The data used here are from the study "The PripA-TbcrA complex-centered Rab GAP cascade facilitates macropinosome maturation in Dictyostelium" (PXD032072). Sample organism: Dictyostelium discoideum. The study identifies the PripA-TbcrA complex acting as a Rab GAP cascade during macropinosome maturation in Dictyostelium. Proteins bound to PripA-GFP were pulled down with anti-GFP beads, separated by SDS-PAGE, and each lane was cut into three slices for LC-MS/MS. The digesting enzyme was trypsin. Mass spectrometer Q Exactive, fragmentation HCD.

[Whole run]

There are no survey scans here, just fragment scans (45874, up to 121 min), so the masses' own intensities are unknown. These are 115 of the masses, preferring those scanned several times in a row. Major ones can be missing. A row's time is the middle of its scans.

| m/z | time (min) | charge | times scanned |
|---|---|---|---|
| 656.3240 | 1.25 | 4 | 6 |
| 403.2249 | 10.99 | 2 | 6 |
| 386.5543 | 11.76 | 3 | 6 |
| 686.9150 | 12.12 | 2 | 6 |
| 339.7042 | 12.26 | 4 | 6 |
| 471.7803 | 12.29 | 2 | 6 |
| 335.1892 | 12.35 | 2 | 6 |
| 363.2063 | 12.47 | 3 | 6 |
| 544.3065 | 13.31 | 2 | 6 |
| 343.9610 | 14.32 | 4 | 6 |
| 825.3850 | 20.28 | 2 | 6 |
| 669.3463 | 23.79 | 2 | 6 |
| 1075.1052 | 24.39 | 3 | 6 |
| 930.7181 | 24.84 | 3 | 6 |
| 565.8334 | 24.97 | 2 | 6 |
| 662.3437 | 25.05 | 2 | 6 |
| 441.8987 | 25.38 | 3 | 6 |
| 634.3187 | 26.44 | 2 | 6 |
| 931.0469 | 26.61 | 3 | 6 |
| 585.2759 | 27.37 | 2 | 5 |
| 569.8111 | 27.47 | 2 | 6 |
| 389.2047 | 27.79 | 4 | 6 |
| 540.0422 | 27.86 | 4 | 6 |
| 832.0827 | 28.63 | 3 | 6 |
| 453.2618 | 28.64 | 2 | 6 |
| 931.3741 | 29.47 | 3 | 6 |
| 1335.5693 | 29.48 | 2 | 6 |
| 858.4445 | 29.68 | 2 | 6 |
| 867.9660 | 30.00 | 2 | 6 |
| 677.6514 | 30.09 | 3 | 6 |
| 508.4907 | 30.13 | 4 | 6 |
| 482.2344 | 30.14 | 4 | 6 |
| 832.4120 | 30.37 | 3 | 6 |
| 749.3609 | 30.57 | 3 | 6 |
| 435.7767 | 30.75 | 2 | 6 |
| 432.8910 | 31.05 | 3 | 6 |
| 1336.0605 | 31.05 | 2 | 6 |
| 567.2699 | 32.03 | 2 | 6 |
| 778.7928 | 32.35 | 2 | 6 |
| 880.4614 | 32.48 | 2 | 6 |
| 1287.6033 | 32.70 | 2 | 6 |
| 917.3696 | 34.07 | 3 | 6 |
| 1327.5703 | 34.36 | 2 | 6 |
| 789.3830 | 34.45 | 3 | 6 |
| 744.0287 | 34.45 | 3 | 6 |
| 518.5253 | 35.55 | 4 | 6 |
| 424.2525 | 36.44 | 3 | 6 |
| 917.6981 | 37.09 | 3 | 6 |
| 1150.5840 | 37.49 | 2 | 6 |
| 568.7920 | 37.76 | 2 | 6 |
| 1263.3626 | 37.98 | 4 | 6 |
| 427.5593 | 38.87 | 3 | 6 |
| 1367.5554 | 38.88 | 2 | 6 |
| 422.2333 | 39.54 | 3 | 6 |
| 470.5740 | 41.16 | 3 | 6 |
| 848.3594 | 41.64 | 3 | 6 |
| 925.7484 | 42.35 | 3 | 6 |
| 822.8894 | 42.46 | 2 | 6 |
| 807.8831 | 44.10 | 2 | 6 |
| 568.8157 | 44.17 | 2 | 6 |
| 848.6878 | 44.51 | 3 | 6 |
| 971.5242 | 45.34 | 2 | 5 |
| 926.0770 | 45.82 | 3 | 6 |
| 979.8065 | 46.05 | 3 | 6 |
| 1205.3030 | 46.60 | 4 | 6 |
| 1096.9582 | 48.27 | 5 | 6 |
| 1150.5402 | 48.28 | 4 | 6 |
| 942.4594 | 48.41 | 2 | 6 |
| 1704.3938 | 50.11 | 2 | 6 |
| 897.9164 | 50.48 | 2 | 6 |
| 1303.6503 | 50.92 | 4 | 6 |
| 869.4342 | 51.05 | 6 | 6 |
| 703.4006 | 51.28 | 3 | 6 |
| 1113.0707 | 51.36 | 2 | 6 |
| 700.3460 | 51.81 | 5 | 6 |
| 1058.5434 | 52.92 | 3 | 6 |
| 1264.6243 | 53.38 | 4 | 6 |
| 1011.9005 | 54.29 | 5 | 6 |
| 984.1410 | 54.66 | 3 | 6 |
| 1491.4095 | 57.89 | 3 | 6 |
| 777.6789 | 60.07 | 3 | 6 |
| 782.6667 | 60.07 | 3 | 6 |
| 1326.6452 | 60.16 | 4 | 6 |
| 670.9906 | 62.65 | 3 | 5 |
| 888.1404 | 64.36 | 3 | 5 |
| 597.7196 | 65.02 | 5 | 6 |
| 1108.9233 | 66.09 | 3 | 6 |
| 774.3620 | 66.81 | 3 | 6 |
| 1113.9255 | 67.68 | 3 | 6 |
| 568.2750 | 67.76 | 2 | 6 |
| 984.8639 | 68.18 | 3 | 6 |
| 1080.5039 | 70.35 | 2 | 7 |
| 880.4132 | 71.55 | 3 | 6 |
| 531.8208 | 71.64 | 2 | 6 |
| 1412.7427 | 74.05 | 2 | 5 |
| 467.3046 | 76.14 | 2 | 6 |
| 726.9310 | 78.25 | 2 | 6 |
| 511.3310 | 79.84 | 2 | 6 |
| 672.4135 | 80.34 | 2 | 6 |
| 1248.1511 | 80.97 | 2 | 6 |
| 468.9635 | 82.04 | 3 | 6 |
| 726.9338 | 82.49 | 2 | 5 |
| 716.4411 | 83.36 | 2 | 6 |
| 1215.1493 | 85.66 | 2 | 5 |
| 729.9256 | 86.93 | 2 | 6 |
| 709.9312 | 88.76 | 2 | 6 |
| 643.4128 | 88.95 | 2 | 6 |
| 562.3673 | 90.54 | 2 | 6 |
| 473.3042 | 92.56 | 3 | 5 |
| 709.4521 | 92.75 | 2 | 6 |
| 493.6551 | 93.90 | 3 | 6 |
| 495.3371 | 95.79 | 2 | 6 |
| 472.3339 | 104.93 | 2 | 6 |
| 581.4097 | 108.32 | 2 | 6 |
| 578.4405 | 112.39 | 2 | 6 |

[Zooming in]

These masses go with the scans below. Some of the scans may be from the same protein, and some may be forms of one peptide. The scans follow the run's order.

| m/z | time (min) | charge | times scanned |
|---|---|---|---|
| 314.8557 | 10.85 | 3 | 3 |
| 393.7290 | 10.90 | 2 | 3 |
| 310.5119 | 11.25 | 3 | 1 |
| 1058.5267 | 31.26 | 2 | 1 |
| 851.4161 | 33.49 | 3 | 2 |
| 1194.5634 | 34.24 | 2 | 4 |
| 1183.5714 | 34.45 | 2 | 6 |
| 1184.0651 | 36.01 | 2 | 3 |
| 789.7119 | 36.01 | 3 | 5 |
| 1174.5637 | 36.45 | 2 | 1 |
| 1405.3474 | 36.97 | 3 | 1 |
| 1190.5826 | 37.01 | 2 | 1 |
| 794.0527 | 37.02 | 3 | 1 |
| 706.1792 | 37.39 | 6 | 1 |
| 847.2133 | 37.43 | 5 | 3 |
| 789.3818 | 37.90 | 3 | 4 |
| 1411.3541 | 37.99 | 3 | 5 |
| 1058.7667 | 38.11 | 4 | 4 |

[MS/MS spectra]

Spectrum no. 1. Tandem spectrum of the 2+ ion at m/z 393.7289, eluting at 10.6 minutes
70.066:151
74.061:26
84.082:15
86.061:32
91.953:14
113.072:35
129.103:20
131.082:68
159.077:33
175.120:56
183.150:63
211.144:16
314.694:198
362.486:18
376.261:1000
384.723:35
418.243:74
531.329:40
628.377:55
Potential peptides:
1. GTPIKDR	confident
Assignments:
70.066:151 imm P
74.061:26 imm T
84.082:15 imm K-NH3
86.061:32 unknown
91.953:14 unknown
113.072:35 unknown
129.103:20 unknown
131.082:68 a2
159.077:33 b2
175.120:56 y1
183.150:63 unknown
211.144:16 unknown
314.694:198 y5^2
362.486:18 unknown
376.261:1000 unknown
384.723:35 precursor-H2O^2
418.243:74 y3
531.329:40 y4
628.377:55 y5

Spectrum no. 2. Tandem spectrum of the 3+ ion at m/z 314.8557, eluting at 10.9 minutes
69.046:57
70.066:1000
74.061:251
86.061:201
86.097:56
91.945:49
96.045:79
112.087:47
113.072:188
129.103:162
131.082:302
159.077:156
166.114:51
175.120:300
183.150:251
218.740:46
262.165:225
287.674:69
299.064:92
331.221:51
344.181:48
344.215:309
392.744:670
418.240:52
Compared with scan 1, this peptide measures about 156.10 Da heavier. Shared peaks include scan 1's b2 and y1. Moved by the same mass, divided by the ion's charge: that scan's y5^2 to 392.744 (y6^2 here).
Potential peptides:
1. GTPIKDRR	confident
Assignments:
69.046:57 unknown
70.066:1000 imm P
74.061:251 imm T
86.061:201 unknown
86.097:56 imm L/I
91.945:49 unknown
96.045:79 unknown
112.087:47 imm R-NH3
113.072:188 unknown
129.103:162 unknown
131.082:302 a2
159.077:156 b2
166.114:51 y2^2
175.120:300 y1
183.150:251 unknown
218.740:46 unknown
262.165:225 y6^3
287.674:69 y4^2
299.064:92 unknown
331.221:51 y2
344.181:48 unknown
344.215:309 y5^2
392.744:670 y6^2
418.240:52 unknown

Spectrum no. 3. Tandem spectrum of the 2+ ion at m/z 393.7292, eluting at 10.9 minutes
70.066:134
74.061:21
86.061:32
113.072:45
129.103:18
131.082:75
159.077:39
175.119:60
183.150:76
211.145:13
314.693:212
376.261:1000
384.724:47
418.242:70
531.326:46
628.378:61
Same precursor as scan 1 and at about the same time. Shared peaks include scan 1's b2, y1, y3, y4, y5 and y5^2.
Potential peptides:
1. GTPIKDR	confident
Assignments:
70.066:134 imm P
74.061:21 imm T
86.061:32 unknown
113.072:45 unknown
129.103:18 unknown
131.082:75 a2
159.077:39 b2
175.119:60 y1
183.150:76 unknown
211.145:13 unknown
314.693:212 y5^2
376.261:1000 unknown
384.724:47 precursor-H2O^2
418.242:70 y3
531.326:46 y4
628.378:61 y5

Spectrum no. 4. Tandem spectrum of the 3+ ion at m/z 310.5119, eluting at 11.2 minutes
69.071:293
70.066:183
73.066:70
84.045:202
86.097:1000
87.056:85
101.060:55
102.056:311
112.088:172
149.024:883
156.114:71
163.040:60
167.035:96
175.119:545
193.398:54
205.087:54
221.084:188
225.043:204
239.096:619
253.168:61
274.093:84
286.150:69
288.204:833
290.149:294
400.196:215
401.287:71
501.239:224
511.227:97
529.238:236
Potential peptides:
1. RENEIIR	confident
Assignments:
69.071:293 unknown
70.066:183 unknown
73.066:70 unknown
84.045:202 imm E-H2O
86.097:1000 imm L/I
87.056:85 imm N
101.060:55 unknown
102.056:311 imm E
112.088:172 imm R-NH3
149.024:883 unknown
156.114:71 unknown
163.040:60 unknown
167.035:96 unknown
175.119:545 y1
193.398:54 unknown
205.087:54 unknown
221.084:188 unknown
225.043:204 unknown
239.096:619 unknown
253.168:61 unknown
274.093:84 unknown
286.150:69 b2
288.204:833 y2
290.149:294 unknown
400.196:215 b3
401.287:71 y3
501.239:224 a4
511.227:97 b4-H2O
529.238:236 b4

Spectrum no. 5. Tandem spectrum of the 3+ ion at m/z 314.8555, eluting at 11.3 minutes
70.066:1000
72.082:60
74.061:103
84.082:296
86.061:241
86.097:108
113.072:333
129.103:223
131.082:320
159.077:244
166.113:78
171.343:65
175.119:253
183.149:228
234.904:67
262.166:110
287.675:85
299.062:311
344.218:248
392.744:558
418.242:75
The same precursor as scan 2 and at about the same time. The peaks in common include scan 2's b2, y1, y2^2, y4^2, y5^2, y6^2 and y6^3.
Potential peptides:
1. GTPIKDRR	confident
Assignments:
70.066:1000 imm P
72.082:60 unknown
74.061:103 imm T
84.082:296 imm K-NH3
86.061:241 unknown
86.097:108 imm L/I
113.072:333 unknown
129.103:223 unknown
131.082:320 a2
159.077:244 b2
166.113:78 y2^2
171.343:65 unknown
175.119:253 y1
183.149:228 unknown
234.904:67 unknown
262.166:110 y6^3
287.675:85 y4^2
299.062:311 unknown
344.218:248 y5^2
392.744:558 y6^2
418.242:75 unknown

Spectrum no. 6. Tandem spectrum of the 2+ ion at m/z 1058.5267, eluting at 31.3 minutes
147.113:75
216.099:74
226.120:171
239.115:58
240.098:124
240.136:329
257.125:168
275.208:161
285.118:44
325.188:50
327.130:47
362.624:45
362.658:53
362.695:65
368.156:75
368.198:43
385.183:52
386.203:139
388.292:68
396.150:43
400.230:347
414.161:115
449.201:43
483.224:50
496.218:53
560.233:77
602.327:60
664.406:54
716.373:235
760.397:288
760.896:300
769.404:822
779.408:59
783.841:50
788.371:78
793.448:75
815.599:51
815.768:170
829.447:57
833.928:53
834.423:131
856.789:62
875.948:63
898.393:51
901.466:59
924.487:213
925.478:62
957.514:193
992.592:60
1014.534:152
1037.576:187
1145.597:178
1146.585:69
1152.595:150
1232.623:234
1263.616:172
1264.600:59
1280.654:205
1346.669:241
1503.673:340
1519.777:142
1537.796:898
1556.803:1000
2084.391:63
Potential peptides:
1. ESSQQPLNSSTGAINTTPQR	fairly confident
Assignments:
147.113:75 unknown
216.099:74 unknown
226.120:171 unknown
239.115:58 unknown
240.098:124 unknown
240.136:329 unknown
257.125:168 unknown
275.208:161 unknown
285.118:44 unknown
325.188:50 internal-PLN
327.130:47 unknown
362.624:45 unknown
362.658:53 unknown
362.695:65 unknown
368.156:75 unknown
368.198:43 unknown
385.183:52 unknown
386.203:139 unknown
388.292:68 unknown
396.150:43 unknown
400.230:347 y3
414.161:115 b4-H2O
449.201:43 unknown
483.224:50 unknown
496.218:53 unknown
560.233:77 b5
602.327:60 y5
664.406:54 unknown
716.373:235 y6
760.397:288 unknown
760.896:300 unknown
769.404:822 unknown
779.408:59 unknown
783.841:50 unknown
788.371:78 unknown
793.448:75 unknown
815.599:51 unknown
815.768:170 unknown
829.447:57 y7
833.928:53 y16-H2O^2
834.423:131 y16-NH3^2
856.789:62 unknown
875.948:63 unknown
898.393:51 unknown
901.466:59 unknown
924.487:213 unknown
925.478:62 unknown
957.514:193 y9
992.592:60 unknown
1014.534:152 unknown
1037.576:187 unknown
1145.597:178 y11
1146.585:69 unknown
1152.595:150 unknown
1232.623:234 y12
1263.616:172 unknown
1264.600:59 unknown
1280.654:205 unknown
1346.669:241 y13
1503.673:340 unknown
1519.777:142 unknown
1537.796:898 unknown
1556.803:1000 y15
2084.391:63 unknown

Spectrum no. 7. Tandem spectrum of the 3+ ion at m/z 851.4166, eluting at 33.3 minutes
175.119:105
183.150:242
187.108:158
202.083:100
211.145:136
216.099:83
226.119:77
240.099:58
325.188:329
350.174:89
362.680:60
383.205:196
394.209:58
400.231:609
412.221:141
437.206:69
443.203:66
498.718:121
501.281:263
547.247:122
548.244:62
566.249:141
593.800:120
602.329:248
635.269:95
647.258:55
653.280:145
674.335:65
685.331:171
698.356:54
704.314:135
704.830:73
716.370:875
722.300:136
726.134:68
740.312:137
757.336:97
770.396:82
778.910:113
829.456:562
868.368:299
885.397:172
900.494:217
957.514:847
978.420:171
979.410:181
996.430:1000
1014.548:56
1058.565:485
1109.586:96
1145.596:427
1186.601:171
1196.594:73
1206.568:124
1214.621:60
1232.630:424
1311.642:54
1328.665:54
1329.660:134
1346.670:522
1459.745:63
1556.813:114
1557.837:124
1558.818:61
Compared with scan 6, this peptide measures about 436.19 Da heavier. Shared peaks include that scan's y5, y6, y7, y9, y11, y12, y13 and y15. Moved by the same mass: that scan's b5 to 996.430 (b8 here).
Potential peptides:
1. K(+58.01)YSESSQQPLNSSTGAINTTPQR	leaning
2. (+58.01)-KYSESSQQPLNSSTGAINTTPQR	doubtful
Assignments, assuming the first:
175.119:105 y1
183.150:242 internal-PL-CO
187.108:158 unknown
202.083:100 internal-NS
211.145:136 internal-PL
216.099:83 internal-SQ
226.119:77 internal-QP
240.099:58 unknown
325.188:329 internal-PLN
350.174:89 b2
362.680:60 unknown
383.205:196 y3-NH3
394.209:58 unknown
400.231:609 y3
412.221:141 internal-PLNS
437.206:69 b3
443.203:66 unknown
498.718:121 b8^2
501.281:263 y4
547.247:122 b9^2
548.244:62 b4-H2O
566.249:141 b4
593.800:120 unknown
602.329:248 y5
635.269:95 b5-H2O
647.258:55 unknown
653.280:145 b5
674.335:65 unknown
685.331:171 unknown
698.356:54 y6-H2O
704.314:135 unknown
704.830:73 unknown
716.370:875 y6
722.300:136 b6-H2O
726.134:68 unknown
740.312:137 b6
757.336:97 unknown
770.396:82 y15-NH3^2
778.910:113 y15^2
829.456:562 y7
868.368:299 b7
885.397:172 unknown
900.494:217 y8
957.514:847 y9
978.420:171 b8-H2O
979.410:181 b8-NH3
996.430:1000 b8
1014.548:56 unknown
1058.565:485 y10
1109.586:96 unknown
1145.596:427 y11
1186.601:171 unknown
1196.594:73 unknown
1206.568:124 b10
1214.621:60 y12-H2O
1232.630:424 y12
1311.642:54 unknown
1328.665:54 y13-H2O
1329.660:134 unknown
1346.670:522 y13
1459.745:63 y14
1556.813:114 y15
1557.837:124 unknown
1558.818:61 unknown

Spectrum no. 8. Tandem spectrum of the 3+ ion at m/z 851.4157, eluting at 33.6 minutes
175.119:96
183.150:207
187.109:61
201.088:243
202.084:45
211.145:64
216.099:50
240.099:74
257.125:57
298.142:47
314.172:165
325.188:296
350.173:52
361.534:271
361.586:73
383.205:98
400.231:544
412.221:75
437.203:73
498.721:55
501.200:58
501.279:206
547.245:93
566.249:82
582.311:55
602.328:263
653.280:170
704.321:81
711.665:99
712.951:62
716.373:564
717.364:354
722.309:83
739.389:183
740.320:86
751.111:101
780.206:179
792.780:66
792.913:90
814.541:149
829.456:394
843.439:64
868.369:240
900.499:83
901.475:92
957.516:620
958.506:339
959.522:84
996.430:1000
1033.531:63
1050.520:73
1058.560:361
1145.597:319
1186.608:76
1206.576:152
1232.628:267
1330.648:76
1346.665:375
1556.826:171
Relative to scan 6, this peptide measures about 436.19 Da heavier. Shared peaks include scan 6's y5, y6, y7, y9, y11, y12, y13 and y15. Moved by the same mass: that scan's b5 to 996.430 (b8 here).
Potential peptides:
1. K(+58.01)YSESSQQPLNSSTGAINTTPQR	leaning
Assignments:
175.119:96 y1
183.150:207 internal-PL-CO
187.109:61 unknown
201.088:243 unknown
202.084:45 internal-NS
211.145:64 internal-PL
216.099:50 internal-SQ
240.099:74 unknown
257.125:57 internal-QQ
298.142:47 unknown
314.172:165 unknown
325.188:296 internal-PLN
350.173:52 b2
361.534:271 unknown
361.586:73 unknown
383.205:98 y3-NH3
400.231:544 y3
412.221:75 internal-PLNS
437.203:73 b3
498.721:55 b8^2
501.200:58 unknown
501.279:206 y4
547.245:93 b9^2
566.249:82 b4
582.311:55 unknown
602.328:263 y5
653.280:170 b5
704.321:81 b12^2
711.665:99 unknown
712.951:62 unknown
716.373:564 y6
717.364:354 unknown
722.309:83 b6-H2O
739.389:183 unknown
740.320:86 b6
751.111:101 unknown
780.206:179 unknown
792.780:66 unknown
792.913:90 unknown
814.541:149 unknown
829.456:394 y7
843.439:64 unknown
868.369:240 b7
900.499:83 y8
901.475:92 unknown
957.516:620 y9
958.506:339 unknown
959.522:84 unknown
996.430:1000 b8
1033.531:63 unknown
1050.520:73 unknown
1058.560:361 y10
1145.597:319 y11
1186.608:76 unknown
1206.576:152 b10
1232.628:267 y12
1330.648:76 unknown
1346.665:375 y13
1556.826:171 y15

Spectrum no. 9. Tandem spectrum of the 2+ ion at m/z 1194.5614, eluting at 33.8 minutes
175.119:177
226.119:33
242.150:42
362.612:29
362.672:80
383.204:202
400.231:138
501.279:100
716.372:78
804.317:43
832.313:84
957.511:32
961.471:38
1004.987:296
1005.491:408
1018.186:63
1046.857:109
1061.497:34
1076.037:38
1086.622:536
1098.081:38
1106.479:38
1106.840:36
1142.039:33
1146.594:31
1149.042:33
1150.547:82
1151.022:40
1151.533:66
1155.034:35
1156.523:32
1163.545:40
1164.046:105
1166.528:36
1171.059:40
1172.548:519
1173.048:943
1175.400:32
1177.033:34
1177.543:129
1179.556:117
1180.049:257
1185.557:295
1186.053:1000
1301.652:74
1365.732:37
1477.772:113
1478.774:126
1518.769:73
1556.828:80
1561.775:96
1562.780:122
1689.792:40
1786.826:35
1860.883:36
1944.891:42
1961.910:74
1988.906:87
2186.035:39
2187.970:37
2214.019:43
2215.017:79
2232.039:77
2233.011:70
Potential peptides: unknown

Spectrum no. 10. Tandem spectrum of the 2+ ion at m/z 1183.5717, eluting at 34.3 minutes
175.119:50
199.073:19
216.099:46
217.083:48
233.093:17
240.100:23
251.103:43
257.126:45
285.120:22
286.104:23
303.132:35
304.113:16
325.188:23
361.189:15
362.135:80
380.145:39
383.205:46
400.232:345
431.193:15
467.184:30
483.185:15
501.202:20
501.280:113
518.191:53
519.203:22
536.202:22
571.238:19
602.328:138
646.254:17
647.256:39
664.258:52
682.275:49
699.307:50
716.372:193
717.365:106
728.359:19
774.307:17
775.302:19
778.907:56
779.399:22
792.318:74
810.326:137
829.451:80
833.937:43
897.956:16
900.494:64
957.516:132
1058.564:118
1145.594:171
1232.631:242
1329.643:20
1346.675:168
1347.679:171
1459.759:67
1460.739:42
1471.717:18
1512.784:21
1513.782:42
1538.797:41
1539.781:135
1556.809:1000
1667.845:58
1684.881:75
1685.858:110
Against scan 6, this peptide measures about 250.09 Da heavier. Recurring here: that scan's y5, y6, y7, y9, y11, y12, y13 and y15. Shifted by that mass: scan 6's b5 to 810.326 (b7 here).
Potential peptides:
1. YSESSQQPLNSSTGAINTTPQR	confident
Assignments:
175.119:50 y1
199.073:19 internal-SE-H2O
216.099:46 internal-SQ
217.083:48 internal-SE
233.093:17 b2-H2O
240.100:23 unknown
251.103:43 b2
257.126:45 internal-QQ
285.120:22 internal-SSQ-H2O
286.104:23 internal-SES-H2O
303.132:35 internal-SSQ
304.113:16 internal-SES
325.188:23 internal-PLN
361.189:15 unknown
362.135:80 b3-H2O
380.145:39 b3
383.205:46 y3-NH3
400.232:345 y3
431.193:15 internal-SSQQ
467.184:30 b4
483.185:15 unknown
501.202:20 unknown
501.280:113 y4
518.191:53 unknown
519.203:22 unknown
536.202:22 b5-H2O
571.238:19 unknown
602.328:138 y5
646.254:17 unknown
647.256:39 unknown
664.258:52 b6-H2O
682.275:49 b6
699.307:50 unknown
716.372:193 y6
717.365:106 unknown
728.359:19 unknown
774.307:17 unknown
775.302:19 unknown
778.907:56 y15^2
779.399:22 unknown
792.318:74 b7-H2O
810.326:137 b7
829.451:80 y7
833.937:43 y16-H2O^2
897.956:16 y17-H2O^2
900.494:64 y8
957.516:132 y9
1058.564:118 y10
1145.594:171 y11
1232.631:242 y12
1329.643:20 y13-NH3
1346.675:168 y13
1347.679:171 y13 iso1
1459.759:67 y14
1460.739:42 unknown
1471.717:18 unknown
1512.784:21 unknown
1513.782:42 unknown
1538.797:41 y15-H2O
1539.781:135 y15-NH3
1556.809:1000 y15
1667.845:58 y16-NH3
1684.881:75 y16
1685.858:110 unknown

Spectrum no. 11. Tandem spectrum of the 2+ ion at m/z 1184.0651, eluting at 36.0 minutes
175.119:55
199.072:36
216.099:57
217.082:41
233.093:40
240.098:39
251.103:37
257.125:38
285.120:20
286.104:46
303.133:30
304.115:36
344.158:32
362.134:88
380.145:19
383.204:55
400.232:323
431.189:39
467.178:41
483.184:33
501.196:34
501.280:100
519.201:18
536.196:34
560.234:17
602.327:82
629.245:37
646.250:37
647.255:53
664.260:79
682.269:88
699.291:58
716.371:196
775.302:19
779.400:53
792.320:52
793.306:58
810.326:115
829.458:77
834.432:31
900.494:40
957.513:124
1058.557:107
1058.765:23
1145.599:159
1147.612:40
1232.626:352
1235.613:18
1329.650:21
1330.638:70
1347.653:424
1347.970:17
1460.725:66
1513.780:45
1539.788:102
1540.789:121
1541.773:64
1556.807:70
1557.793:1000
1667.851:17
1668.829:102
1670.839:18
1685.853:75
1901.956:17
Relative to scan 10, this peptide measures about 0.99 Da heavier. Shared peaks include that scan's y5, y6, y7, y8, y9, y10, y11 and y12. Shifted by that mass, divided by the ion's charge: scan 10's y13 to 1347.653, y14 to 1460.725, y15 to 1557.793, y15^2 to 779.400, y16 to 1685.853.
Potential peptides:
1. YSESSQQPLN(+0.98)SSTGAINTTPQR	confident
Assignments:
175.119:55 y1
199.072:36 internal-SE-H2O
216.099:57 internal-SQ
217.082:41 internal-SE
233.093:40 b2-H2O
240.098:39 unknown
251.103:37 b2
257.125:38 internal-QQ
285.120:20 internal-SSQ-H2O
286.104:46 internal-SES-H2O
303.133:30 internal-SSQ
304.115:36 internal-SES
344.158:32 internal-SQQ
362.134:88 b3-H2O
380.145:19 b3
383.204:55 y3-NH3
400.232:323 y3
431.189:39 internal-SSQQ
467.178:41 b4
483.184:33 unknown
501.196:34 unknown
501.280:100 y4
519.201:18 unknown
536.196:34 b5-H2O
560.234:17 unknown
602.327:82 y5
629.245:37 unknown
646.250:37 unknown
647.255:53 unknown
664.260:79 b6-H2O
682.269:88 b6
699.291:58 unknown
716.371:196 y6
775.302:19 unknown
779.400:53 y15^2
792.320:52 b7-H2O
793.306:58 b7-NH3
810.326:115 b7
829.458:77 y7
834.432:31 y16-H2O^2
900.494:40 y8
957.513:124 y9
1058.557:107 y10
1058.765:23 unknown
1145.599:159 y11
1147.612:40 unknown
1232.626:352 y12
1235.613:18 unknown
1329.650:21 y13-H2O
1330.638:70 y13-NH3
1347.653:424 y13
1347.970:17 unknown
1460.725:66 y14
1513.780:45 unknown
1539.788:102 y15-H2O
1540.789:121 y15-H2O iso1
1541.773:64 unknown
1556.807:70 unknown
1557.793:1000 y15
1667.851:17 y16-H2O
1668.829:102 y16-NH3
1670.839:18 unknown
1685.853:75 y16
1901.956:17 unknown

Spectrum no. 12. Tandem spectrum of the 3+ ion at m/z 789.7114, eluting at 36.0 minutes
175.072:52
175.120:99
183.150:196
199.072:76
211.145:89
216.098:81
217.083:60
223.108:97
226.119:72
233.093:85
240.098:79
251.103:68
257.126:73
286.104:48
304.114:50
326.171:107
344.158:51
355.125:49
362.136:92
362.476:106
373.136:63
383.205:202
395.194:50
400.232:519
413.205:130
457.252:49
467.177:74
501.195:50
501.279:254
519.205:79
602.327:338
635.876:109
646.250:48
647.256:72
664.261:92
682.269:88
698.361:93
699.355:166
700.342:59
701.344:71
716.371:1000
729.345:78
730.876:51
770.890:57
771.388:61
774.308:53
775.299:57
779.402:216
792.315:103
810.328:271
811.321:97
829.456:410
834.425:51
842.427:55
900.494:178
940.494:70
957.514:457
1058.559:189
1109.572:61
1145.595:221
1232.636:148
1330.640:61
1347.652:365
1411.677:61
The same neutral mass as scan 11, at another charge and at about the same time. The peaks in common include that scan's y7, y8, y9, y10, y11, y12, y13 and y15^2.
Potential peptides:
1. YSESSQQPLN(+0.98)SSTGAINTTPQR	confident
Assignments:
175.072:52 internal-SS
175.120:99 y1
183.150:196 internal-PL-CO
199.072:76 internal-SE-H2O
211.145:89 internal-PL
216.098:81 internal-SQ
217.083:60 internal-SE
223.108:97 a2
226.119:72 internal-QP
233.093:85 b2-H2O
240.098:79 unknown
251.103:68 b2
257.126:73 internal-QQ
286.104:48 internal-SES-H2O
304.114:50 internal-SES
326.171:107 internal-PLN(+0.98)
344.158:51 internal-SQQ
355.125:49 unknown
362.136:92 b3-H2O
362.476:106 unknown
373.136:63 unknown
383.205:202 y3-NH3
395.194:50 unknown
400.232:519 y3
413.205:130 internal-PLN(+0.98)S
457.252:49 unknown
467.177:74 b4
501.195:50 unknown
501.279:254 y4
519.205:79 unknown
602.327:338 y5
635.876:109 unknown
646.250:48 unknown
647.256:72 unknown
664.261:92 b6-H2O
682.269:88 b6
698.361:93 y6-H2O
699.355:166 unknown
700.342:59 unknown
701.344:71 unknown
716.371:1000 y6
729.345:78 unknown
730.876:51 y14^2
770.890:57 y15-NH3^2
771.388:61 y15-NH3^2 iso1
774.308:53 unknown
775.299:57 unknown
779.402:216 y15^2
792.315:103 b7-H2O
810.328:271 b7
811.321:97 unknown
829.456:410 y7
834.425:51 y16-H2O^2
842.427:55 unknown
900.494:178 y8
940.494:70 y9-NH3
957.514:457 y9
1058.559:189 y10
1109.572:61 unknown
1145.595:221 y11
1232.636:148 y12
1330.640:61 unknown
1347.652:365 y13
1411.677:61 unknown

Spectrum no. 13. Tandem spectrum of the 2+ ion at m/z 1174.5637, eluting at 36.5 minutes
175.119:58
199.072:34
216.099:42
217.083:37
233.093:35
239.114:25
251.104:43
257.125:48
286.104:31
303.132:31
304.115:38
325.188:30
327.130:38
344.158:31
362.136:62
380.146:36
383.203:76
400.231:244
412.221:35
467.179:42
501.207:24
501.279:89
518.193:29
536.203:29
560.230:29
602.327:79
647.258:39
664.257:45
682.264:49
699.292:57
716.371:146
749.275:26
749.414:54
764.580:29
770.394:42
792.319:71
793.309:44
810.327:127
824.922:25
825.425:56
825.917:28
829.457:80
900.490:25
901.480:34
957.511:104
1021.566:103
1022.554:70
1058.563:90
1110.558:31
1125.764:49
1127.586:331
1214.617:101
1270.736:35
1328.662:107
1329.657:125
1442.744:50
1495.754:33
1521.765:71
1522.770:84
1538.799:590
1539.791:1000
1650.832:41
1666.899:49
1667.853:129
Against scan 10, this peptide measures about 18.02 Da lighter. Shared peaks include that scan's y3, y4, y5, y6, y7, y8, y9 and y10. Moved by the same mass: that scan's y11 to 1127.586, y12 to 1214.617, y13 to 1328.662, y15 to 1538.799.
Potential peptides:
1. YSESSQQPLNSS(-18.01)TGAINTTPQR	fairly confident
Assignments:
175.119:58 y1
199.072:34 internal-SE-H2O
216.099:42 internal-SQ
217.083:37 internal-SE
233.093:35 b2-H2O
239.114:25 unknown
251.104:43 b2
257.125:48 internal-QQ
286.104:31 internal-SES-H2O
303.132:31 internal-SSQ
304.115:38 internal-SES
325.188:30 internal-PLN
327.130:38 unknown
344.158:31 internal-SQQ
362.136:62 b3-H2O
380.146:36 b3
383.203:76 y3-NH3
400.231:244 y3
412.221:35 internal-PLNS
467.179:42 b4
501.207:24 unknown
501.279:89 y4
518.193:29 unknown
536.203:29 b5-H2O
560.230:29 unknown
602.327:79 y5
647.258:39 unknown
664.257:45 b6-H2O
682.264:49 b6
699.292:57 unknown
716.371:146 y6
749.275:26 unknown
749.414:54 unknown
764.580:29 unknown
770.394:42 unknown
792.319:71 b7-H2O
793.309:44 b7-NH3
810.327:127 b7
824.922:25 y16-H2O^2
825.425:56 y16-NH3^2
825.917:28 unknown
829.457:80 y7
900.490:25 y8
901.480:34 unknown
957.511:104 y9
1021.566:103 unknown
1022.554:70 unknown
1058.563:90 y10
1110.558:31 y11-NH3
1125.764:49 unknown
1127.586:331 y11
1214.617:101 y12
1270.736:35 unknown
1328.662:107 y13
1329.657:125 y13 iso1
1442.744:50 unknown
1495.754:33 unknown
1521.765:71 y15-NH3
1522.770:84 y15-NH3 iso1
1538.799:590 y15
1539.791:1000 y15 iso1
1650.832:41 unknown
1666.899:49 unknown
1667.853:129 unknown

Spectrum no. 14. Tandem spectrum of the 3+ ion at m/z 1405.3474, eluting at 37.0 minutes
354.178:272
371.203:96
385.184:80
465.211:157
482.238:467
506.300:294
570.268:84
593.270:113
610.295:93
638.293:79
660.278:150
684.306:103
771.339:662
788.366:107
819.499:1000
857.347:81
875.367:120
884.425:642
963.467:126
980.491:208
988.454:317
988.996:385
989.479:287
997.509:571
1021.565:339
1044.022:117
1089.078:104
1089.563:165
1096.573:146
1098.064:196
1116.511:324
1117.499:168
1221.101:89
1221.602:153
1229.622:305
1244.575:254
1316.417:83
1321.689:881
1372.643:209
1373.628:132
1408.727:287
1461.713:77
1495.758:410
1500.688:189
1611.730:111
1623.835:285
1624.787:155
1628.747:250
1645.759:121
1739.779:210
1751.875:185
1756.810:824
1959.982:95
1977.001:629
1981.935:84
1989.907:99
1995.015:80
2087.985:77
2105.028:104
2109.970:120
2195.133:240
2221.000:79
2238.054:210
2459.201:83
Potential peptides:
1. HGSTNYSQLQQQQQQPQQQPQQQSSPQVIISNNN(-17.03)SPR	doubtful
2. HGSTNYSQLQQQQQQPQQQPQQQSSPQVIISNN(-17.03)NSPR	doubtful
3. HGSTNYSQLQQQQQQPQQQPQQQSSPQVIISN(-17.03)NNSPR	doubtful
Assignments, assuming the first:
354.178:272 internal-QQP
371.203:96 unknown
385.184:80 internal-QQQ
465.211:157 unknown
482.238:467 internal-QQQP
506.300:294 unknown
570.268:84 y5
593.270:113 unknown
610.295:93 unknown
638.293:79 unknown
660.278:150 b6
684.306:103 y6
771.339:662 y7
788.366:107 unknown
819.499:1000 unknown
857.347:81 b8-H2O
875.367:120 b8
884.425:642 y8
963.467:126 unknown
980.491:208 y9-NH3
988.454:317 b9
988.996:385 y18^2
989.479:287 unknown
997.509:571 y9
1021.565:339 unknown
1044.022:117 y19-H2O^2
1089.078:104 unknown
1089.563:165 unknown
1096.573:146 y10
1098.064:196 unknown
1116.511:324 b10
1117.499:168 unknown
1221.101:89 y22-NH3^2
1221.602:153 y22-NH3^2 iso1
1229.622:305 y22^2
1244.575:254 b11
1316.417:83 unknown
1321.689:881 y12
1372.643:209 b12
1373.628:132 unknown
1408.727:287 y13
1461.713:77 unknown
1495.758:410 y14
1500.688:189 b13
1611.730:111 b14-NH3
1623.835:285 y15
1624.787:155 unknown
1628.747:250 b14
1645.759:121 unknown
1739.779:210 b15-NH3
1751.875:185 y16
1756.810:824 b15
1959.982:95 y18-NH3
1977.001:629 y18
1981.935:84 b17
1989.907:99 unknown
1995.015:80 unknown
2087.985:77 unknown
2105.028:104 y19
2109.970:120 b18
2195.133:240 unknown
2221.000:79 b19-NH3
2238.054:210 b19
2459.201:83 unknown

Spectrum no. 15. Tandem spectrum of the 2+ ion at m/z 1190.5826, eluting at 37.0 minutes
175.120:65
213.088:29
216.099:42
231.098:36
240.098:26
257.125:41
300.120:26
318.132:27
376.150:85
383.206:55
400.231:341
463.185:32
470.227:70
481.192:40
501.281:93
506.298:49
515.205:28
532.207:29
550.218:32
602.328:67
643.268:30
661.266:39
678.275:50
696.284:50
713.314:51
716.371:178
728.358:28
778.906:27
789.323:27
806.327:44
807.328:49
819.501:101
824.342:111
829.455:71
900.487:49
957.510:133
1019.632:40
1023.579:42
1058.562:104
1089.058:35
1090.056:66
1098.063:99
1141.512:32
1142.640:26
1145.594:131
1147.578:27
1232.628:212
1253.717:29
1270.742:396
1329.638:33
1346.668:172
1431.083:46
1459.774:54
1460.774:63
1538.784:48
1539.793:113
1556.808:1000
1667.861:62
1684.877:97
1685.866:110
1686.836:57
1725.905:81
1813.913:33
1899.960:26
Against scan 10, the neutral mass is about 14.02 Da heavier. Recurring here: scan 10's y9, y10, y11, y12, y13, y15, y15^2 and y16. Shifted by that mass: that scan's b6 to 696.284, b7 to 824.342.
Potential peptides:
1. YSE(+14.02)SSQQPLNSSTGAINTTPQR	fairly confident
Assignments:
175.120:65 y1
213.088:29 internal-SE(+14.02)-H2O
216.099:42 internal-SQ
231.098:36 internal-SE(+14.02)
240.098:26 unknown
257.125:41 internal-QQ
300.120:26 internal-SE(+14.02)S-H2O
318.132:27 internal-SE(+14.02)S
376.150:85 b3-H2O
383.206:55 y3-NH3
400.231:341 y3
463.185:32 b4-H2O
470.227:70 unknown
481.192:40 b4
501.281:93 y4
506.298:49 unknown
515.205:28 unknown
532.207:29 unknown
550.218:32 b5-H2O
602.328:67 y5
643.268:30 unknown
661.266:39 unknown
678.275:50 b6-H2O
696.284:50 b6
713.314:51 unknown
716.371:178 y6
728.358:28 unknown
778.906:27 y15^2
789.323:27 unknown
806.327:44 b7-H2O
807.328:49 unknown
819.501:101 unknown
824.342:111 b7
829.455:71 y7
900.487:49 y8
957.510:133 y9
1019.632:40 unknown
1023.579:42 unknown
1058.562:104 y10
1089.058:35 unknown
1090.056:66 unknown
1098.063:99 unknown
1141.512:32 unknown
1142.640:26 unknown
1145.594:131 y11
1147.578:27 unknown
1232.628:212 y12
1253.717:29 unknown
1270.742:396 unknown
1329.638:33 y13-NH3
1346.668:172 y13
1431.083:46 unknown
1459.774:54 unknown
1460.774:63 unknown
1538.784:48 y15-H2O
1539.793:113 y15-NH3
1556.808:1000 y15
1667.861:62 unknown
1684.877:97 y16
1685.866:110 unknown
1686.836:57 unknown
1725.905:81 unknown
1813.913:33 unknown
1899.960:26 y18

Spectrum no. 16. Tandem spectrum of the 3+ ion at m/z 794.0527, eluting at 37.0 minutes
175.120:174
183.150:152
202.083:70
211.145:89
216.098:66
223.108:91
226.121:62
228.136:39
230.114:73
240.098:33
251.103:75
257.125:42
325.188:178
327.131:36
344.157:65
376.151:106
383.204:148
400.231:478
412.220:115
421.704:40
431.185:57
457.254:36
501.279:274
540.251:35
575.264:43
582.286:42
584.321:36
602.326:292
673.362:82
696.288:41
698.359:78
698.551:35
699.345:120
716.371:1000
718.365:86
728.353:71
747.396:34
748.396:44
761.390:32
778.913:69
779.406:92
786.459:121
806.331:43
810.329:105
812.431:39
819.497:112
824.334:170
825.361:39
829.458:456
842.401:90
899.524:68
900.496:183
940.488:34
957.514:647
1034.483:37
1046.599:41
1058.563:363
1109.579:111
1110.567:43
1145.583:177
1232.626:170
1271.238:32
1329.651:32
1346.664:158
The same neutral mass as scan 15, in a different charge state and at about the same time. Shared peaks include that scan's y7, y8, y9, y10, y11, y12, y13 and y15^2.
Potential peptides:
1. YSE(+14.02)SSQQPLNSSTGAINTTPQR	fairly confident
Assignments:
175.120:174 y1
183.150:152 internal-PL-CO
202.083:70 internal-NS
211.145:89 internal-PL
216.098:66 internal-SQ
223.108:91 a2
226.121:62 internal-QP
228.136:39 internal-LN
230.114:73 internal-TGA
240.098:33 unknown
251.103:75 b2
257.125:42 internal-QQ
325.188:178 internal-PLN
327.131:36 unknown
344.157:65 internal-SQQ
376.151:106 b3-H2O
383.204:148 y3-NH3
400.231:478 y3
412.220:115 internal-PLNS
421.704:40 unknown
431.185:57 unknown
457.254:36 unknown
501.279:274 y4
540.251:35 unknown
575.264:43 unknown
582.286:42 unknown
584.321:36 y5-H2O
602.326:292 y5
673.362:82 unknown
696.288:41 b6
698.359:78 y6-H2O
698.551:35 unknown
699.345:120 y6-NH3
716.371:1000 y6
718.365:86 unknown
728.353:71 unknown
747.396:34 unknown
748.396:44 unknown
761.390:32 unknown
778.913:69 y15^2
779.406:92 unknown
786.459:121 unknown
806.331:43 b7-H2O
810.329:105 unknown
812.431:39 y7-NH3
819.497:112 unknown
824.334:170 b7
825.361:39 unknown
829.458:456 y7
842.401:90 unknown
899.524:68 unknown
900.496:183 y8
940.488:34 y9-NH3
957.514:647 y9
1034.483:37 b9
1046.599:41 unknown
1058.563:363 y10
1109.579:111 unknown
1110.567:43 unknown
1145.583:177 y11
1232.626:170 y12
1271.238:32 unknown
1329.651:32 y13-NH3
1346.664:158 y13

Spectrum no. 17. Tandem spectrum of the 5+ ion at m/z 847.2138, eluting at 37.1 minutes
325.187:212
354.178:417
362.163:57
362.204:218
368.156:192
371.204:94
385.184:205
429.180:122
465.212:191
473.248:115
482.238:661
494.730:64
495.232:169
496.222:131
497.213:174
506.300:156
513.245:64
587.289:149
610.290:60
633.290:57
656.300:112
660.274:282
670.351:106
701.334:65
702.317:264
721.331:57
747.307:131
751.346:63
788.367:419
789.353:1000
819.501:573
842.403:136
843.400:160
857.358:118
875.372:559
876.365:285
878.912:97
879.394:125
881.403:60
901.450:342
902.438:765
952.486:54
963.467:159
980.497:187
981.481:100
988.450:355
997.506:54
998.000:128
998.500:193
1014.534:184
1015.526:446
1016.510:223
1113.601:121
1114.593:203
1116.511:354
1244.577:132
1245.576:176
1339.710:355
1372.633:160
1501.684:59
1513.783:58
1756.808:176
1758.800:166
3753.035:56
Potential peptides:
1. HGSTNYSQLQQQQQQPQQQPQQQSSPQVIISN(+0.98)NNSPR	fairly confident
Assignments:
325.187:212 internal-PQV
354.178:417 internal-QQP
362.163:57 unknown
362.204:218 unknown
368.156:192 unknown
371.204:94 unknown
385.184:205 internal-QQQ
429.180:122 b8-H2O^2
465.212:191 unknown
473.248:115 y4
482.238:661 internal-QQQP
494.730:64 b9^2
495.232:169 unknown
496.222:131 unknown
497.213:174 b5
506.300:156 unknown
513.245:64 internal-QQQQ
587.289:149 y5
610.290:60 unknown
633.290:57 unknown
656.300:112 internal-PQQQSS
660.274:282 b6
670.351:106 y12^2
701.334:65 unknown
702.317:264 y6
721.331:57 unknown
747.307:131 b7
751.346:63 unknown
788.367:419 unknown
789.353:1000 y7
819.501:573 unknown
842.403:136 unknown
843.400:160 unknown
857.358:118 b8-H2O
875.372:559 b8
876.365:285 unknown
878.912:97 b15^2
879.394:125 unknown
881.403:60 unknown
901.450:342 unknown
902.438:765 y8
952.486:54 unknown
963.467:159 unknown
980.497:187 unknown
981.481:100 unknown
988.450:355 b9
997.506:54 y9-H2O
998.000:128 y18^2
998.500:193 y9-NH3
1014.534:184 unknown
1015.526:446 y9
1016.510:223 unknown
1113.601:121 unknown
1114.593:203 y10
1116.511:354 b10
1244.577:132 b11
1245.576:176 b11 iso1
1339.710:355 y12
1372.633:160 b12
1501.684:59 unknown
1513.783:58 y14
1756.808:176 b15
1758.800:166 unknown
3753.035:56 unknown

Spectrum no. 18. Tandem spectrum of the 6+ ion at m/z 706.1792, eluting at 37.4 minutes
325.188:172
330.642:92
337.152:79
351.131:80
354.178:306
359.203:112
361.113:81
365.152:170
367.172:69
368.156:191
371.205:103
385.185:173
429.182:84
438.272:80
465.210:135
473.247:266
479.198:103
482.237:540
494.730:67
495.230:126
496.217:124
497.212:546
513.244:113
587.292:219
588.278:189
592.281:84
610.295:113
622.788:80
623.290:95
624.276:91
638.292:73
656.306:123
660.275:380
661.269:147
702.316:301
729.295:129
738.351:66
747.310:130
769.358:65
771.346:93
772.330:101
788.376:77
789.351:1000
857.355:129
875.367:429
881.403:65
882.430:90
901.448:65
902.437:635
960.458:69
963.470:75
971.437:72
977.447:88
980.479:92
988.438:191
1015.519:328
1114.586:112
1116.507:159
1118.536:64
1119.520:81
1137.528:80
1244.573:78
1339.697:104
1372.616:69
Same neutral mass as scan 17, in a different charge state and at about the same time. A modification may sit on another residue here, which would move the fragments between the two sites. Recurring here: that scan's b12, y4, y6, y7, y8, y9, y10 and y12.
Potential peptides:
1. HGSTNYSQLQQQQQQPQQQPQQQSSPQVIISNN(+0.98)NSPR	tentative
2. HGSTNYSQLQQQQQQPQQQPQQQSSPQVIISN(+0.98)NNSPR	tentative
Assignments, assuming the first:
325.188:172 internal-PQV
330.642:92 b6^2
337.152:79 unknown
351.131:80 unknown
354.178:306 internal-QQP
359.203:112 y3
361.113:81 unknown
365.152:170 b4-H2O
367.172:69 unknown
368.156:191 unknown
371.205:103 unknown
385.185:173 internal-QQQ
429.182:84 b8-H2O^2
438.272:80 internal-PQVI
465.210:135 unknown
473.247:266 y4
479.198:103 b5-H2O
482.237:540 internal-QQQP
494.730:67 b9^2
495.230:126 unknown
496.217:124 unknown
497.212:546 b5
513.244:113 internal-QQQQ
587.292:219 unknown
588.278:189 y5
592.281:84 unknown
610.295:113 unknown
622.788:80 b11^2
623.290:95 b11^2 iso1
624.276:91 unknown
638.292:73 unknown
656.306:123 internal-PQQQSS
660.275:380 b6
661.269:147 unknown
702.316:301 y6
729.295:129 b7-H2O
738.351:66 unknown
747.310:130 b7
769.358:65 unknown
771.346:93 y7-H2O
772.330:101 y7-NH3
788.376:77 unknown
789.351:1000 y7
857.355:129 b8-H2O
875.367:429 b8
881.403:65 unknown
882.430:90 unknown
901.448:65 unknown
902.437:635 y8
960.458:69 a9
963.470:75 unknown
971.437:72 b9-NH3
977.447:88 unknown
980.479:92 unknown
988.438:191 b9
1015.519:328 y9
1114.586:112 y10
1116.507:159 b10
1118.536:64 unknown
1119.520:81 b19^2
1137.528:80 unknown
1244.573:78 b11
1339.697:104 y12
1372.616:69 b12

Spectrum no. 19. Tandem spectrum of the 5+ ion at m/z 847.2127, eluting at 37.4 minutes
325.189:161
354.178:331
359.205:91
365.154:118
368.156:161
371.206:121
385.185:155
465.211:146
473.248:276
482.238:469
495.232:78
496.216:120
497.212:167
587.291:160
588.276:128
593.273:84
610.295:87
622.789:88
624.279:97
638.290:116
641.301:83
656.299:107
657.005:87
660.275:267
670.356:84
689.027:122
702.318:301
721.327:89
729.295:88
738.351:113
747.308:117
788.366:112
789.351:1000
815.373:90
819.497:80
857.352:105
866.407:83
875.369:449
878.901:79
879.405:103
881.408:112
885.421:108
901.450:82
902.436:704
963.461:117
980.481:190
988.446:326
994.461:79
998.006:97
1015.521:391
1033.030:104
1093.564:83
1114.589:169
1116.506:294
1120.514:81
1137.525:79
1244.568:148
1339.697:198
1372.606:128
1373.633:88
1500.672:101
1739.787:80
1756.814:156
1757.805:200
Potential peptides:
1. HGSTNYSQLQQQQQQPQQQPQQQSSPQVIISNN(+0.98)NSPR	tentative
2. HGSTNYSQLQQQQQQPQQQPQQQSSPQVIISN(+0.98)NNSPR	tentative
Assignments, assuming the first:
325.189:161 internal-PQV
354.178:331 internal-QQP
359.205:91 y3
365.154:118 b4-H2O
368.156:161 unknown
371.206:121 unknown
385.185:155 internal-QQQ
465.211:146 unknown
473.248:276 y4
482.238:469 internal-QQQP
495.232:78 unknown
496.216:120 unknown
497.212:167 b5
587.291:160 unknown
588.276:128 y5
593.273:84 unknown
610.295:87 unknown
622.789:88 b11^2
624.279:97 unknown
638.290:116 unknown
641.301:83 unknown
656.299:107 internal-PQQQSS
657.005:87 unknown
660.275:267 b6
670.356:84 y12^2
689.027:122 unknown
702.318:301 y6
721.327:89 unknown
729.295:88 b7-H2O
738.351:113 unknown
747.308:117 b7
788.366:112 unknown
789.351:1000 y7
815.373:90 unknown
819.497:80 unknown
857.352:105 b8-H2O
866.407:83 unknown
875.369:449 b8
878.901:79 b15^2
879.405:103 b15^2 iso1
881.408:112 unknown
885.421:108 unknown
901.450:82 unknown
902.436:704 y8
963.461:117 unknown
980.481:190 unknown
988.446:326 b9
994.461:79 unknown
998.006:97 y18^2
1015.521:391 y9
1033.030:104 unknown
1093.564:83 unknown
1114.589:169 y10
1116.506:294 b10
1120.514:81 unknown
1137.525:79 unknown
1244.568:148 b11
1339.697:198 y12
1372.606:128 unknown
1373.633:88 unknown
1500.672:101 unknown
1739.787:80 b15-NH3
1756.814:156 b15
1757.805:200 b15 iso1

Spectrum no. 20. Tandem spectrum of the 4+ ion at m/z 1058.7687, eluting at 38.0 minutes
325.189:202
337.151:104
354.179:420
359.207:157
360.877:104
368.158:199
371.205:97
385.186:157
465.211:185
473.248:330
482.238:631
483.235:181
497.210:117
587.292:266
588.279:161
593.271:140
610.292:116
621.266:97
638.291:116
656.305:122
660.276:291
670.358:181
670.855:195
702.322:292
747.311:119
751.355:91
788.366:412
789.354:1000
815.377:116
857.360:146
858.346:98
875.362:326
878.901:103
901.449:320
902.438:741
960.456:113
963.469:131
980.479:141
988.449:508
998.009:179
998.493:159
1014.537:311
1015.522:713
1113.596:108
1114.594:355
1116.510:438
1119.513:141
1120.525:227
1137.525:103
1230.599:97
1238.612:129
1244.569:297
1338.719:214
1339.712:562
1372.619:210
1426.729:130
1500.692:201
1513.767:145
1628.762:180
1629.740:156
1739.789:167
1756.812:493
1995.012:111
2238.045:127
The same neutral mass as scan 17, at another charge. Recurring here: that scan's y7, y8, y9, y10, y12, y12^2, y14 and y18^2.
Potential peptides:
1. HGSTNYSQLQQQQQQPQQQPQQQSSPQVIISN(+0.98)NNSPR	tentative
2. HGSTNYSQLQQQQQQPQQQPQQQSSPQVIISNN(+0.98)NSPR	tentative
Assignments, assuming the first:
325.189:202 internal-PQV
337.151:104 unknown
354.179:420 internal-QQP
359.207:157 y3
360.877:104 unknown
368.158:199 unknown
371.205:97 unknown
385.186:157 internal-QQQ
465.211:185 unknown
473.248:330 y4
482.238:631 internal-QQQP
483.235:181 unknown
497.210:117 b5
587.292:266 y5
588.279:161 unknown
593.271:140 unknown
610.292:116 unknown
621.266:97 unknown
638.291:116 unknown
656.305:122 internal-PQQQSS
660.276:291 b6
670.358:181 y12^2
670.855:195 y12^2 iso1
702.322:292 y6
747.311:119 b7
751.355:91 unknown
788.366:412 unknown
789.354:1000 y7
815.377:116 unknown
857.360:146 b8-H2O
858.346:98 b8-NH3
875.362:326 b8
878.901:103 b15^2
901.449:320 unknown
902.438:741 y8
960.456:113 a9
963.469:131 unknown
980.479:141 unknown
988.449:508 b9
998.009:179 y18^2
998.493:159 y9-NH3
1014.537:311 unknown
1015.522:713 y9
1113.596:108 unknown
1114.594:355 y10
1116.510:438 b10
1119.513:141 b19^2
1120.525:227 unknown
1137.525:103 unknown
1230.599:97 unknown
1238.612:129 y22^2
1244.569:297 b11
1338.719:214 unknown
1339.712:562 y12
1372.619:210 b12
1426.729:130 y13
1500.692:201 b13
1513.767:145 y14
1628.762:180 b14
1629.740:156 unknown
1739.789:167 b15-NH3
1756.812:493 b15
1995.012:111 y18
2238.045:127 b19

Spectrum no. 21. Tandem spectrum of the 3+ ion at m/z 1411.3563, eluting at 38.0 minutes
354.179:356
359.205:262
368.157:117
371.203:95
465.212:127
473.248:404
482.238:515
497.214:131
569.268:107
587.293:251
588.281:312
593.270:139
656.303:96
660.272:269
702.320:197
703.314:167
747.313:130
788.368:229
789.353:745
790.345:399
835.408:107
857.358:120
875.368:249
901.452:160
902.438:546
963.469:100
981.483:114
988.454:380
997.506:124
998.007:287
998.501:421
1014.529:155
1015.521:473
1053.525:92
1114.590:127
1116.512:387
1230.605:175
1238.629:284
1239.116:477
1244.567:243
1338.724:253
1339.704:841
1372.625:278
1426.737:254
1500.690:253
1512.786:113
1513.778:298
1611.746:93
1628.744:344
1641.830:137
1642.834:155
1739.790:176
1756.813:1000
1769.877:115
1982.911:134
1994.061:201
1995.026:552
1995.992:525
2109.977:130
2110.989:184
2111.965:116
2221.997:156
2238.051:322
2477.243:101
Potential peptides:
1. HGSTNYSQLQQQQQQPQQQPQQQSSPQVIISN(+0.98)NNSPR	tentative
2. HGSTNYSQLQQQQQQPQQQPQQQSSPQVIISNN(+0.98)NSPR	tentative
Assignments, assuming the first:
354.179:356 internal-QQP
359.205:262 y3
368.157:117 unknown
371.203:95 unknown
465.212:127 unknown
473.248:404 y4
482.238:515 internal-QQQP
497.214:131 b5
569.268:107 internal-PQQQS
587.293:251 y5
588.281:312 unknown
593.270:139 unknown
656.303:96 internal-PQQQSS
660.272:269 b6
702.320:197 y6
703.314:167 unknown
747.313:130 b7
788.368:229 unknown
789.353:745 y7
790.345:399 unknown
835.408:107 unknown
857.358:120 b8-H2O
875.368:249 b8
901.452:160 unknown
902.438:546 y8
963.469:100 unknown
981.483:114 unknown
988.454:380 b9
997.506:124 y9-H2O
998.007:287 y18^2
998.501:421 y9-NH3
1014.529:155 unknown
1015.521:473 y9
1053.525:92 y19-NH3^2
1114.590:127 y10
1116.512:387 b10
1230.605:175 unknown
1238.629:284 y22^2
1239.116:477 unknown
1244.567:243 b11
1338.724:253 unknown
1339.704:841 y12
1372.625:278 b12
1426.737:254 y13
1500.690:253 b13
1512.786:113 unknown
1513.778:298 y14
1611.746:93 unknown
1628.744:344 b14
1641.830:137 y15
1642.834:155 y15 iso1
1739.790:176 b15-NH3
1756.813:1000 b15
1769.877:115 y16
1982.911:134 unknown
1994.061:201 unknown
1995.026:552 unknown
1995.992:525 unknown
2109.977:130 b18
2110.989:184 b18 iso1
2111.965:116 unknown
2221.997:156 unknown
2238.051:322 b19
2477.243:101 unknown

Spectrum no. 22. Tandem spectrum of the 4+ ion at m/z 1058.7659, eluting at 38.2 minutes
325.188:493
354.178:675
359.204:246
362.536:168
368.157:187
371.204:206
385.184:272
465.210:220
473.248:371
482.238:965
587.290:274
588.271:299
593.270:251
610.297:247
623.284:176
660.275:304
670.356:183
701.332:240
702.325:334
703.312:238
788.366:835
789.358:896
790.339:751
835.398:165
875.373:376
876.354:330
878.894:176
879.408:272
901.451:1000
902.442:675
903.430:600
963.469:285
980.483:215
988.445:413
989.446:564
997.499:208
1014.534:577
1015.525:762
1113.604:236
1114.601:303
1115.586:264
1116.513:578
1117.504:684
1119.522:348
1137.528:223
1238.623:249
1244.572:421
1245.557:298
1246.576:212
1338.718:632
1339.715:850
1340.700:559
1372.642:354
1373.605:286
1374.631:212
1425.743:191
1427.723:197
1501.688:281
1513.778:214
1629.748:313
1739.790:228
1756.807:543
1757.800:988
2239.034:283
Potential peptides:
1. HGSTNYSQLQQQQQQPQQQPQQQSSPQ(+0.98)VIISNNNSPR	doubtful
2. HGSTNYSQLQQ(+0.98)QQQQPQQQPQQQSSPQVIISNNNSPR	doubtful
3. HGSTNYSQLQQQQQQPQQQPQQQSSPQVIISNNNSPR via the M+1 peak	doubtful
4. HGSTNYSQLQQQQQQPQQQPQQ(+0.98)QSSPQVIISNNNSPR	doubtful
Assignments, assuming the first:
325.188:493 unknown
354.178:675 internal-QQP
359.204:246 y3
362.536:168 unknown
368.157:187 unknown
371.204:206 unknown
385.184:272 internal-QQQ
465.210:220 unknown
473.248:371 y4
482.238:965 internal-QQQP
587.290:274 y5
588.271:299 unknown
593.270:251 unknown
610.297:247 unknown
623.284:176 unknown
660.275:304 b6
670.356:183 y12^2
701.332:240 y6
702.325:334 unknown
703.312:238 unknown
788.366:835 y7
789.358:896 unknown
790.339:751 unknown
835.398:165 unknown
875.373:376 b8
876.354:330 unknown
878.894:176 b15^2
879.408:272 unknown
901.451:1000 y8
902.442:675 unknown
903.430:600 unknown
963.469:285 unknown
980.483:215 unknown
988.445:413 b9
989.446:564 unknown
997.499:208 y9-NH3
1014.534:577 y9
1015.525:762 unknown
1113.604:236 y10
1114.601:303 y10 iso1
1115.586:264 unknown
1116.513:578 b10
1117.504:684 unknown
1119.522:348 b19^2
1137.528:223 unknown
1238.623:249 y22^2
1244.572:421 b11
1245.557:298 unknown
1246.576:212 unknown
1338.718:632 unknown
1339.715:850 y12
1340.700:559 unknown
1372.642:354 b12
1373.605:286 unknown
1374.631:212 unknown
1425.743:191 unknown
1427.723:197 unknown
1501.688:281 unknown
1513.778:214 y14
1629.748:313 unknown
1739.790:228 b15-NH3
1756.807:543 b15
1757.800:988 b15 iso1
2239.034:283 unknown

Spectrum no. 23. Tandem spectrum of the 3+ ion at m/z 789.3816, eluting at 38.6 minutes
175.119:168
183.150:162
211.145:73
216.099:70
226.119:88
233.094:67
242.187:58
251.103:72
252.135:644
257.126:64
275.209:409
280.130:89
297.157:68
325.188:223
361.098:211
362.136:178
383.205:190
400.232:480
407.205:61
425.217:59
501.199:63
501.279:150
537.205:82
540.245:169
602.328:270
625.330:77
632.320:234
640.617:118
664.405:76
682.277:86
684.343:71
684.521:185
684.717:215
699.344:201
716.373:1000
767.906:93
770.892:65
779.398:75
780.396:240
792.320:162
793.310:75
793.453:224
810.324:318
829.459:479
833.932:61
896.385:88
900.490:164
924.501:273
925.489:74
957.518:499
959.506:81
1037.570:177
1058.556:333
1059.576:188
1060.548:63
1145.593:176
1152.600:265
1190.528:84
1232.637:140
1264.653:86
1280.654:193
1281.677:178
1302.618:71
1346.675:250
Same neutral mass as scan 10, at another charge, but 4 min later. The peaks in common include scan 10's y6, y7, y8, y9, y10, y11, y12 and y13.
Potential peptides:
1. YSESSQQPLNSSTGAINTTPQR	confident
Assignments:
175.119:168 y1
183.150:162 internal-PL-CO
211.145:73 internal-PL
216.099:70 internal-SQ
226.119:88 internal-QP
233.094:67 b2-H2O
242.187:58 unknown
251.103:72 b2
252.135:644 unknown
257.126:64 internal-QQ
275.209:409 unknown
280.130:89 unknown
297.157:68 unknown
325.188:223 internal-PLN
361.098:211 unknown
362.136:178 b3-H2O
383.205:190 y3-NH3
400.232:480 y3
407.205:61 unknown
425.217:59 unknown
501.199:63 unknown
501.279:150 y4
537.205:82 unknown
540.245:169 unknown
602.328:270 y5
625.330:77 unknown
632.320:234 unknown
640.617:118 unknown
664.405:76 unknown
682.277:86 b6
684.343:71 unknown
684.521:185 unknown
684.717:215 unknown
699.344:201 y6-NH3
716.373:1000 y6
767.906:93 unknown
770.892:65 unknown
779.398:75 unknown
780.396:240 unknown
792.320:162 b7-H2O
793.310:75 b7-NH3
793.453:224 unknown
810.324:318 b7
829.459:479 y7
833.932:61 y16-H2O^2
896.385:88 unknown
900.490:164 y8
924.501:273 unknown
925.489:74 unknown
957.518:499 y9
959.506:81 unknown
1037.570:177 unknown
1058.556:333 y10
1059.576:188 unknown
1060.548:63 unknown
1145.593:176 y11
1152.600:265 unknown
1190.528:84 unknown
1232.637:140 y12
1264.653:86 unknown
1280.654:193 unknown
1281.677:178 unknown
1302.618:71 unknown
1346.675:250 y13

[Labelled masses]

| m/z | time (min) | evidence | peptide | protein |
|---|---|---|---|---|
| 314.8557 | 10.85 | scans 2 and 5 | GTPIKDRR | DDB_G0275795 |
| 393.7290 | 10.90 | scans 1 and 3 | GTPIKDR | DDB_G0275795 |
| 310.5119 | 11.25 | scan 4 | RENEIIR | DDB_G0275795 |
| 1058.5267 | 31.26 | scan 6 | ESSQQPLNSSTGAINTTPQR | DDB_G0275795 |
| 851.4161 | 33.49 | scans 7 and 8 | K(+58.01)YSESSQQPLNSSTGAINTTPQR (uncertain) | DDB_G0275795, if the peptide is right |
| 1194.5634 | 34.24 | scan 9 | unassigned | - |
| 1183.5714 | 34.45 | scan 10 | YSESSQQPLNSSTGAINTTPQR | DDB_G0275795 |
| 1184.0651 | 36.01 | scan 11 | YSESSQQPLN(+0.98)SSTGAINTTPQR | DDB_G0275795 |
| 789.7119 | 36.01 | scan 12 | YSESSQQPLN(+0.98)SSTGAINTTPQR | DDB_G0275795 |
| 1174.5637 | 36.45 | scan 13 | YSESSQQPLNSS(-18.01)TGAINTTPQR | DDB_G0275795 |
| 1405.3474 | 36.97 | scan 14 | HGSTNYSQLQQQQQQPQQQPQQQSSPQVIISNNN(-17.03)SPR (only a guess) | DDB_G0275795, if the peptide is right |
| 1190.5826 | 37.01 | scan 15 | YSE(+14.02)SSQQPLNSSTGAINTTPQR | DDB_G0275795 |
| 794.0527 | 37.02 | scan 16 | YSE(+14.02)SSQQPLNSSTGAINTTPQR | DDB_G0275795 |
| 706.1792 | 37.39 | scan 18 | HGSTNYSQLQQQQQQPQQQPQQQSSPQVIISNN(+0.98)NSPR (site uncertain) | DDB_G0275795 |
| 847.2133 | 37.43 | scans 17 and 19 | HGSTNYSQLQQQQQQPQQQPQQQSSPQVIISN(+0.98)NNSPR | DDB_G0275795 |
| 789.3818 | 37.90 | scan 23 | YSESSQQPLNSSTGAINTTPQR | DDB_G0275795 |
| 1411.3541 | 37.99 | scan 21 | HGSTNYSQLQQQQQQPQQQPQQQSSPQVIISN(+0.98)NNSPR (site uncertain) | DDB_G0275795 |
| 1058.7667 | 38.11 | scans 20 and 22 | HGSTNYSQLQQQQQQPQQQPQQQSSPQVIISN(+0.98)NNSPR (site uncertain) | DDB_G0275795 |

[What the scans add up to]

- Scans 1, 2, 3, 4, 5, 6, 10, 11, 12, 13, 15, 16, 17, 18, 19, 20, 21 and 23: 6 peptides of PH domain-containing protein DDB_G0275795 (DDB_G0275795, Q1ZXL0). These scans cover residues 253-282, 329-335 and 423-459 of its 808 residues. Scans 7, 8, 14 and 22 may belong here too.